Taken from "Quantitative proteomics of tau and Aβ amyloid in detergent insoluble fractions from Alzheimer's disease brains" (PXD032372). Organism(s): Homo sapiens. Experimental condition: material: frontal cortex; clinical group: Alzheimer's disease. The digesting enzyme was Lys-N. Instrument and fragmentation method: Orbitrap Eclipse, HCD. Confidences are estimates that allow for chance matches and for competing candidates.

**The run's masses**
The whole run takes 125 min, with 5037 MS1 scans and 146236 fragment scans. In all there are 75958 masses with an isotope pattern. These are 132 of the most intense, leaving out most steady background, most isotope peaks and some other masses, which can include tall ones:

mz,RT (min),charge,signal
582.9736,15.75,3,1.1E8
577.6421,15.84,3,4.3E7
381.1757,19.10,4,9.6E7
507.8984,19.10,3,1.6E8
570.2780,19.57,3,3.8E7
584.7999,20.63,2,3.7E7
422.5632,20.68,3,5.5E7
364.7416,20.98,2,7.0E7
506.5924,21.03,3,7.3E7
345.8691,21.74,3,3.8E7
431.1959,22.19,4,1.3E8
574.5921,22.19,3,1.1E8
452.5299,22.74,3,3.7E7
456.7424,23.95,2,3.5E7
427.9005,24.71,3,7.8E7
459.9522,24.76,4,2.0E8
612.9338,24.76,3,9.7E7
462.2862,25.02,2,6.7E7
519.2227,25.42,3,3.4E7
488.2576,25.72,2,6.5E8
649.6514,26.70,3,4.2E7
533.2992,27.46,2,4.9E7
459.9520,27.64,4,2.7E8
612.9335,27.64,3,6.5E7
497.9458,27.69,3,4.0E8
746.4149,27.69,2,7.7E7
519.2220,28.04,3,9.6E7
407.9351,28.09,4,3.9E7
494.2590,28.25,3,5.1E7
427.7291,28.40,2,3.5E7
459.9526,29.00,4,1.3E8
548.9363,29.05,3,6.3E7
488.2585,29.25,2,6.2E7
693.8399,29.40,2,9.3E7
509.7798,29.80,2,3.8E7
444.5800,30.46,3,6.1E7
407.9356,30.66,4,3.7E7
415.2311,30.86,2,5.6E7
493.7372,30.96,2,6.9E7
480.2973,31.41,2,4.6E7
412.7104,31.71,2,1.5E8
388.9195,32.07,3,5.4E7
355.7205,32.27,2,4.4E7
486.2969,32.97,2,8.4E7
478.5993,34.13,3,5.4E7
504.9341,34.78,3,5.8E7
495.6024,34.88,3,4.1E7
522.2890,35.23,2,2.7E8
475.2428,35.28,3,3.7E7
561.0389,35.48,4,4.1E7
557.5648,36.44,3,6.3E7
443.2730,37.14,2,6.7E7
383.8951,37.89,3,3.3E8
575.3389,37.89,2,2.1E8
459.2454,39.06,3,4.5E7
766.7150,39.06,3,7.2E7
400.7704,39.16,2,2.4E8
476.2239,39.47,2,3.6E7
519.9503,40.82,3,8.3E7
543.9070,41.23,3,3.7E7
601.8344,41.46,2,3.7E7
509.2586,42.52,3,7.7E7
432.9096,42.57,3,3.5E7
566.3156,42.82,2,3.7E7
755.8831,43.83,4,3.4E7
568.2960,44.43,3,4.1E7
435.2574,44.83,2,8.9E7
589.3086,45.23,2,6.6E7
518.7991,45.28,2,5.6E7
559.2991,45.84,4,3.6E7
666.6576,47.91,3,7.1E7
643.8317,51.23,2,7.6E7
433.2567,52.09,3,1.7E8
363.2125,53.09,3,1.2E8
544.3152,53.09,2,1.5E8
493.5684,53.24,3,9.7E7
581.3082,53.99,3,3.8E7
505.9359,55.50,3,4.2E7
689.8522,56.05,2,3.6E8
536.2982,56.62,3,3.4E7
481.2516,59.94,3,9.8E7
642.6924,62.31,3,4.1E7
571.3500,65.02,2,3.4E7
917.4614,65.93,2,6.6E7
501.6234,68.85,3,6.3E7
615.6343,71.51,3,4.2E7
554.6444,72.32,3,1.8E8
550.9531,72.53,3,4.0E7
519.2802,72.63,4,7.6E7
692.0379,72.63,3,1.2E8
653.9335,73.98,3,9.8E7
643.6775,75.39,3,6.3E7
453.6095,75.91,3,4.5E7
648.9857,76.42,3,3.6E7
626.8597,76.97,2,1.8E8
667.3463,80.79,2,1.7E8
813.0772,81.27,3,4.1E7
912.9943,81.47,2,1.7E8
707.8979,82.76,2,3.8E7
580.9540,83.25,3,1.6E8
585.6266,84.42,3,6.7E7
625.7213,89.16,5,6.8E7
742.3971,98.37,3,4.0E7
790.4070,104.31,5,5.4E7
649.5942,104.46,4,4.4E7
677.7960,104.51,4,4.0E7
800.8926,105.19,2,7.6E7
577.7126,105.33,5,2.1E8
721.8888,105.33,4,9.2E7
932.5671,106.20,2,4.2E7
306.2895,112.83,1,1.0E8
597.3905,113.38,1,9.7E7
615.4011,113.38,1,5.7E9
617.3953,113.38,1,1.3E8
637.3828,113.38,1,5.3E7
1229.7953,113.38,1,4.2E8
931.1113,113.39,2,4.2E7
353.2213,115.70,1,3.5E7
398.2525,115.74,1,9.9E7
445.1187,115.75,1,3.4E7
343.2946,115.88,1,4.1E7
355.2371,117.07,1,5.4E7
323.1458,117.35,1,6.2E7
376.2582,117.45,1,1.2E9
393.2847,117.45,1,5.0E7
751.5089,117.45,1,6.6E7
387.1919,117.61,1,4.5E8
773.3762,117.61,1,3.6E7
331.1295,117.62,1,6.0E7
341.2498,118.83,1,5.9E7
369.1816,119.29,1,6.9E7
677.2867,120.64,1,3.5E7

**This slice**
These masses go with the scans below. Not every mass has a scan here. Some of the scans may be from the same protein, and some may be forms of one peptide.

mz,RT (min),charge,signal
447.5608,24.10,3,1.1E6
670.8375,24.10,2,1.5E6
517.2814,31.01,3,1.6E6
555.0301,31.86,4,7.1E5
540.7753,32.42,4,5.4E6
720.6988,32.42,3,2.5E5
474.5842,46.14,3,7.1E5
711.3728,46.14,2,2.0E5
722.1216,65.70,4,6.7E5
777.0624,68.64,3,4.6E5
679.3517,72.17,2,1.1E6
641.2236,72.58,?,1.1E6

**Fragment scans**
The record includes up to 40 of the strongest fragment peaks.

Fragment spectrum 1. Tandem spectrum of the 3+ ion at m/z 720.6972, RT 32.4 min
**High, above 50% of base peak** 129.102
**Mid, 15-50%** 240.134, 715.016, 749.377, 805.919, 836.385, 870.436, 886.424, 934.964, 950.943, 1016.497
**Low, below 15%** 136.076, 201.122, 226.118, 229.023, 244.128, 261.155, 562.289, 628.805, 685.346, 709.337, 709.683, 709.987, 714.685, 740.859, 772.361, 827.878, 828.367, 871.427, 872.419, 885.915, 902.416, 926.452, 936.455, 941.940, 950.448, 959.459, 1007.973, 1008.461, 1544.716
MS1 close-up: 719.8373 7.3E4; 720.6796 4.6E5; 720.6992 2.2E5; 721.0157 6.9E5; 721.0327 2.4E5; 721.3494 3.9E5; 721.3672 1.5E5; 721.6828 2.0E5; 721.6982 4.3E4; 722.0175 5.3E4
Possible peptides:
1) KYEELQITAGRHGDSVRNS [0.90]
Protein: Keratin, type II cytoskeletal 1 (KRT1, P04264) (or a close relative), a common contaminant
Labelled peaks:
136.076,imm. Y
562.289,y5
628.805,y12^2
685.346,y13^2
714.685,prec-H2O^3
715.016,prec-NH3^3
740.859,y14-NH3^2
749.377,y14^2
805.919,y15^2
870.436,y16^2
926.452,y17-NH3^2
934.964,y17^2
1007.973,y18-NH3^2
1016.497,y18^2

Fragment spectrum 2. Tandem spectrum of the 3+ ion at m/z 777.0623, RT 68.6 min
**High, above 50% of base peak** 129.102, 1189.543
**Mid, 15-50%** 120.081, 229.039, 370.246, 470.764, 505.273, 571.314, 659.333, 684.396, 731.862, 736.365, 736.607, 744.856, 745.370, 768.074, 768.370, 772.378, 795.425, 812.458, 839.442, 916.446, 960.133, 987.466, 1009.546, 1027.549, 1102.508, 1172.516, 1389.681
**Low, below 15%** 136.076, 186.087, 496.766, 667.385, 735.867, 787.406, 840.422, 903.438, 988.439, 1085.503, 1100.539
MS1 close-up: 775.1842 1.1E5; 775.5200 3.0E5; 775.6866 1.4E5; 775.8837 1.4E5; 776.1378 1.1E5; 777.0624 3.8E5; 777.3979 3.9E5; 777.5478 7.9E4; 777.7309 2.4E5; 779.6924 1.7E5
Possible peptides:
1) KQISNLQQSISDAEQRGENAL [0.99]
Protein: Keratin, type II cytoskeletal 1 (KRT1, P04264) (or a close relative), a common contaminant
Labelled peaks:
120.081,b2-H2O^2
186.087,NA internal
370.246,b3
470.764,b8^2
505.273,b9-H2O^2
571.314,b5
667.385,b6-NH3
684.396,b6
787.406,y7
795.425,b7-NH3
812.458,b7
916.446,y8
987.466,y9
1009.546,b9-H2O
1027.549,b9
1085.503,y10-NH3
1102.508,y10
1172.516,y11-NH3
1189.543,y11
1389.681,y13

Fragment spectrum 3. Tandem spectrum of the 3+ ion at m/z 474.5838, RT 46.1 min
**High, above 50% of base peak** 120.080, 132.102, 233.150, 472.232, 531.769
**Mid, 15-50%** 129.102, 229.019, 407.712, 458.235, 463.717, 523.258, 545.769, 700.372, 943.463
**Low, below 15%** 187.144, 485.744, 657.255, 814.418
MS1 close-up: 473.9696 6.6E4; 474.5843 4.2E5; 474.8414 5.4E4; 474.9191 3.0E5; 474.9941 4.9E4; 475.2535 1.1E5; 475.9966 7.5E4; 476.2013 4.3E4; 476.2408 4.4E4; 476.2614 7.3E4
Possible peptides:
1) KRTNAENEFVTI [0.99]
Protein: Keratin, type II cytoskeletal 1 (KRT1, P04264) (or a close relative), a common contaminant
Labelled peaks:
120.080,imm. F
132.102,y1
233.150,y2
407.712,b7^2
463.717,b8-NH3^2
472.232,b8^2
545.769,b9^2
700.372,b6
814.418,b7
943.463,b8

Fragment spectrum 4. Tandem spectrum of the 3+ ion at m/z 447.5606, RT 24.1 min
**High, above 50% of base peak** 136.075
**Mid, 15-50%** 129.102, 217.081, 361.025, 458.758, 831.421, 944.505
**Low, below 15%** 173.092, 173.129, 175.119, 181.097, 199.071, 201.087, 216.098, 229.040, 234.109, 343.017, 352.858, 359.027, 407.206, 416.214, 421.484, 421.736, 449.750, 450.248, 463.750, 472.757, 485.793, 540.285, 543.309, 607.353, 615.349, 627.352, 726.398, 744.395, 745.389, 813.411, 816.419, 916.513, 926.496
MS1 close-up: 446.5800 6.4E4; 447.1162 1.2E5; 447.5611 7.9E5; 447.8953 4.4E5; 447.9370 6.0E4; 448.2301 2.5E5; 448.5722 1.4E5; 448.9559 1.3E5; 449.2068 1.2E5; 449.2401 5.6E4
Possible peptides:
1) KSKAEAESLYQS [0.90]
Protein: Keratin, type II cytoskeletal 1 (KRT1, P04264) (or a close relative), a common contaminant
Labelled peaks:
136.075,imm. Y
173.092,AE-CO internal
201.087,AE internal
216.098,y2-H2O
217.081,y2-NH3
234.109,y2
407.206,b8-H2O^2
416.214,b8^2
463.750,b9-H2O^2
472.757,b9^2
615.349,b6
744.395,b7
813.411,b8-H2O
831.421,b8
916.513,a9
926.496,b9-H2O
944.505,b9

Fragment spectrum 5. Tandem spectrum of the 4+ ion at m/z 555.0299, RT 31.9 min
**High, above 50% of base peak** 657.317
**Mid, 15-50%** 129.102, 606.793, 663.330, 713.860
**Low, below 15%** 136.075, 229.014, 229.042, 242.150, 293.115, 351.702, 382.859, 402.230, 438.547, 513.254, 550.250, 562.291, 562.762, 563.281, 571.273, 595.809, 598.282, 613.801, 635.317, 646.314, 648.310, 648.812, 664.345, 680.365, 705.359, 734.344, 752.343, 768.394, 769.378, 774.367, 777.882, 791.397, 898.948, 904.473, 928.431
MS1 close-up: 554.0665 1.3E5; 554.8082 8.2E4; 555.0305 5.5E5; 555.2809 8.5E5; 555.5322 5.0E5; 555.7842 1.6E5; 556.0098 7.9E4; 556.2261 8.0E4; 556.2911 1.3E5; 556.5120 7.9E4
Possible peptides:
1) KYEELQITAGRH(+57.02)GDSVRNS [0.50]
2) KYEELQITAGRHGD(+57.02)SVRNS [0.25]
Localization is not certain.
Protein: Keratin, type II cytoskeletal 1 (KRT1, P04264) (or a close relative), a common contaminant, if the peptide is right
Labelled peaks (best match):
136.075,imm. Y
242.150,LQ internal
438.547,y12^3
550.250,b4
562.291,y5
562.762,y10-NH3^2
571.273,y10^2
598.282,y11-NH3^2
606.793,y11^2
646.314,b5-NH3
648.310,y12-H2O^2
648.812,y12-NH3^2
657.317,y12^2
663.330,b5
705.359,y13-NH3^2
713.860,y13^2
734.344,y7
769.378,y14-NH3^2
774.367,b6-NH3
777.882,y14^2
791.397,b6
898.948,y16^2
904.473,b7
928.431,y8

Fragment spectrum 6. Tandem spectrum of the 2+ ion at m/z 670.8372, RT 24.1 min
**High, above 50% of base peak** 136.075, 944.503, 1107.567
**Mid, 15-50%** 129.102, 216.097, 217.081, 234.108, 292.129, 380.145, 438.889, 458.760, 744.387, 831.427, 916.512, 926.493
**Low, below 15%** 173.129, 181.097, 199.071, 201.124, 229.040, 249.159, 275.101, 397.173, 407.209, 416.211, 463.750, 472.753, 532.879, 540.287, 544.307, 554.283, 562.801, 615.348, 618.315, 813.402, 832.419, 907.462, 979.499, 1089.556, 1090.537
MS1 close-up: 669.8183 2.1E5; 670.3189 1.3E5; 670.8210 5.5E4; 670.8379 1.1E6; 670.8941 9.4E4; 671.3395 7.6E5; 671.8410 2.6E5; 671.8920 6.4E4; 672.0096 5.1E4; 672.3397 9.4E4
The same neutral mass as scan 4, at another charge and at about the same time. Recurring here: that scan's b6, b7, b8, b8^2, b9, b9^2 and y2.
Possible peptides:
1) KSKAEAESLYQS [0.99]
Protein: Keratin, type II cytoskeletal 1 (KRT1, P04264) (or a close relative), a common contaminant
Labelled peaks:
136.075,imm. Y
173.129,SL-CO internal
201.124,SL internal
216.097,y2-H2O
217.081,y2-NH3
234.108,y2
292.129,YQ internal
380.145,y3-NH3
397.173,y3
407.209,b8-H2O^2
416.211,b8^2
463.750,b9-H2O^2
472.753,b9^2
544.307,b5
554.283,b10^2
615.348,b6
618.315,b11^2
744.387,b7
813.402,b8-H2O
831.427,b8
916.512,a9
926.493,b9-H2O
944.503,b9
1089.556,b10-H2O
1090.537,b10-NH3
1107.567,b10

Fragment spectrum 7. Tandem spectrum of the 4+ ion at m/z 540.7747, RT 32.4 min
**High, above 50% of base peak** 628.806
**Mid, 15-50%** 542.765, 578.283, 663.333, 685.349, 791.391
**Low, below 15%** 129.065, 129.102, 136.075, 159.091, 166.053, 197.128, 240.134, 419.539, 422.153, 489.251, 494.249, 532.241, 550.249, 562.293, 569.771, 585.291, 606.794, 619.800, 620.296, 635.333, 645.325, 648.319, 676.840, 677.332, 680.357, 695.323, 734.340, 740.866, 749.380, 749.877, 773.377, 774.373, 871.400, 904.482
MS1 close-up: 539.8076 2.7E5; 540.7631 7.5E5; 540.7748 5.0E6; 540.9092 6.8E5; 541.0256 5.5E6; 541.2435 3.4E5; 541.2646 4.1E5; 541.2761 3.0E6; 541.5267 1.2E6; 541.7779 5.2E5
Same neutral mass as scan 1, in a different charge state and at about the same time. Recurring here: that scan's y5, y12^2, y13^2 and y14^2.
Possible peptides:
1) KYEELQITAGRHGDSVRNS [0.99]
Protein: Keratin, type II cytoskeletal 1 (KRT1, P04264) (or a close relative), a common contaminant
Labelled peaks:
129.065,AG internal
136.075,imm. Y
419.539,y12^3
422.153,YEE internal
532.241,b4-H2O
542.765,y10^2
550.249,b4
562.293,y5
569.771,y11-NH3^2
578.283,y11^2
619.800,y12-H2O^2
620.296,y12-NH3^2
628.806,y12^2
645.325,b5-H2O
663.333,b5
676.840,y13-NH3^2
685.349,y13^2
734.340,y7
740.866,y14-NH3^2
749.380,y14^2
749.877,y14^2+i
773.377,b6-H2O
791.391,b6
871.400,y8
904.482,b7

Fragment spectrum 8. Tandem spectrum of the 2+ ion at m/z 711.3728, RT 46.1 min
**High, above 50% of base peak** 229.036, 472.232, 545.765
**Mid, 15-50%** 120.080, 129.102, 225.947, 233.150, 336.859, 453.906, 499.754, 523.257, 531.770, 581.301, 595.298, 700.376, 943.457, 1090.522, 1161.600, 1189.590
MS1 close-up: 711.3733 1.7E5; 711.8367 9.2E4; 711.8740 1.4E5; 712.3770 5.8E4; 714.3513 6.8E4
Same neutral mass as scan 3, at another charge and at about the same time. The peaks in common include scan 3's b6, b8, b8^2, b9^2 and y2.
Possible peptides:
1) KRTNAENEFVTI [0.90]
Protein: Keratin, type II cytoskeletal 1 (KRT1, P04264) (or a close relative), a common contaminant
Labelled peaks:
120.080,imm. F
233.150,y2
472.232,b8^2
545.765,b9^2
595.298,b10^2
700.376,b6
943.457,b8
1090.522,b9
1161.600,a10
1189.590,b10

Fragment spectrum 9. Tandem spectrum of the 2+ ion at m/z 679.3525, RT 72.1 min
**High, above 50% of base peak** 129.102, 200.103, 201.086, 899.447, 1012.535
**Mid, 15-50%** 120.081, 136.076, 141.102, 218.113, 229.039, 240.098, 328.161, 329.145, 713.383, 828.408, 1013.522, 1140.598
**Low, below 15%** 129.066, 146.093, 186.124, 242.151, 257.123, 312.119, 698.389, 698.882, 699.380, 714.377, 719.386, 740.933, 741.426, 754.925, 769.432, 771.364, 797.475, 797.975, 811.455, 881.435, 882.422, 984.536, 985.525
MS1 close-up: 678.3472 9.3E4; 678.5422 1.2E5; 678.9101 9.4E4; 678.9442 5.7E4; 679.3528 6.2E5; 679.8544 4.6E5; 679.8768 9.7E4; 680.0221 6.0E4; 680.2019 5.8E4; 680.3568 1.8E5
Possible peptides:
1) KLNDLEDALQQA [0.90]
Protein: Keratin, type II cytoskeletal 1 (KRT1, P04264) (or a close relative), a common contaminant
Labelled peaks:
200.103,y2-H2O
201.086,y2-NH3
218.113,y2
242.151,LQ internal
257.123,QQ internal
328.161,y3-H2O
329.145,y3-NH3
713.383,b6
828.408,b7
881.435,b8-H2O
882.422,b8-NH3
899.447,b8
984.536,a9
1012.535,b9
1140.598,b10

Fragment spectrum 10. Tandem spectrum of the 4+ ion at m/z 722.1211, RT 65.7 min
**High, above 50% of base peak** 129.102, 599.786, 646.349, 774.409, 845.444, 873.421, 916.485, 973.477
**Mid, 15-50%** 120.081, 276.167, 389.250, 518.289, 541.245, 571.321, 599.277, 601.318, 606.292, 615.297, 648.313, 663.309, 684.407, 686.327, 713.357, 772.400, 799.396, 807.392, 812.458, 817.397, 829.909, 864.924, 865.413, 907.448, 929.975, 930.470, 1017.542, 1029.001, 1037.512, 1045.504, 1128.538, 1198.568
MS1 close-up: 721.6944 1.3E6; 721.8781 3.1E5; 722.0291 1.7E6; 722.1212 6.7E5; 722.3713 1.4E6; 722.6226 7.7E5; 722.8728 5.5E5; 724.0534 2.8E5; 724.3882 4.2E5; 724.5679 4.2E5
Against scan 2, the neutral mass is about 556.29 Da heavier. The peaks in common include that scan's b5, b6 and b7.
Possible peptides:
1) KQISNLQQSISDAEQRGENALKDAKN [0.90]
Protein: Keratin, type II cytoskeletal 1 (KRT1, P04264) (or a close relative), a common contaminant
Labelled peaks:
120.081,b2-H2O^2
571.321,b5
684.407,b6
772.400,y14^2
812.458,b7
829.909,y15^2
864.924,y16-NH3^2
873.421,y16^2
929.975,y17^2
930.470,y17^2+i
973.477,y18^2
1029.001,y19-NH3^2
1037.512,y19^2

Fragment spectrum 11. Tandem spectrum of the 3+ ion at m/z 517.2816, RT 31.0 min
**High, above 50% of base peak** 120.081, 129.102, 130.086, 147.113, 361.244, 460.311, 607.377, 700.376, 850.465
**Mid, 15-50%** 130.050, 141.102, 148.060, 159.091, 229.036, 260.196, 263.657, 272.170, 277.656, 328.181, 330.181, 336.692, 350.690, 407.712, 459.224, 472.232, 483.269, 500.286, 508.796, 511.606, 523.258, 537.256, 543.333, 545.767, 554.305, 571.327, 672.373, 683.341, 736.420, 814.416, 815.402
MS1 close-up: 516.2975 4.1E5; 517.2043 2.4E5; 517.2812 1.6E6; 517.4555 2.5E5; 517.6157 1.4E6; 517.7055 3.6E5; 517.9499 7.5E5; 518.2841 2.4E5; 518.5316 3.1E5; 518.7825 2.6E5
Against scan 8, this peptide measures about 128.09 Da heavier. Shared peaks include that scan's b6, b8^2 and b9^2. Shifted by that mass: scan 8's y2 to 361.244 (y3 here).
Possible peptides:
1) KRTNAENEFVTIK [0.99]
Protein: Keratin, type II cytoskeletal 1 (KRT1, P04264) (or a close relative), a common contaminant
Labelled peaks:
120.081,imm. F
129.102,y1-H2O
130.086,y1-NH3
147.113,y1
260.196,y2
277.656,b5-NH3^2
350.690,b6^2
361.244,y3
407.712,b7^2
460.311,y4
472.232,b8^2
483.269,b4-NH3
500.286,b4
511.606,prec-NH3^3
537.256,b9-NH3^2
543.333,a5
545.767,b9^2
554.305,b5-NH3
571.327,b5
607.377,y5
672.373,a6
683.341,b6-NH3
700.376,b6
736.420,y6
814.416,b7
850.465,y7

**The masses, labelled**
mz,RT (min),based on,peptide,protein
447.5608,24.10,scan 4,KSKAEAESLYQS,"KRT1 (or a close relative), a contaminant"
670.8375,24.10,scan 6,KSKAEAESLYQS,"KRT1 (or a close relative), a contaminant"
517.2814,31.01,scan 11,KRTNAENEFVTIK,"KRT1 (or a close relative), a contaminant"
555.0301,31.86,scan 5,KYEELQITAGRH(+57.02)GDSVRNS (only a guess),"KRT1 (or a close relative), a contaminant, if the peptide is right"
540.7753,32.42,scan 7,KYEELQITAGRHGDSVRNS,"KRT1 (or a close relative), a contaminant"
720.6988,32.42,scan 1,KYEELQITAGRHGDSVRNS,"KRT1 (or a close relative), a contaminant"
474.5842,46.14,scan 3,KRTNAENEFVTI,"KRT1 (or a close relative), a contaminant"
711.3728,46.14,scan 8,KRTNAENEFVTI,"KRT1 (or a close relative), a contaminant"
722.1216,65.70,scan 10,KQISNLQQSISDAEQRGENALKDAKN,"KRT1 (or a close relative), a contaminant"
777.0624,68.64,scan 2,KQISNLQQSISDAEQRGENAL,"KRT1 (or a close relative), a contaminant"
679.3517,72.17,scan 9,KLNDLEDALQQA,"KRT1 (or a close relative), a contaminant"
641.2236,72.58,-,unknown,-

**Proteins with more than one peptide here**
- Scans 1, 2, 3, 4, 6, 7, 8, 9, 10 and 11: 7 peptides of Keratin, type II cytoskeletal 1 (KRT1, P04264), a common contaminant. These scans cover residues 276-288, 364-394 and 417-454 of its 644 residues. Scan 5 may belong here too.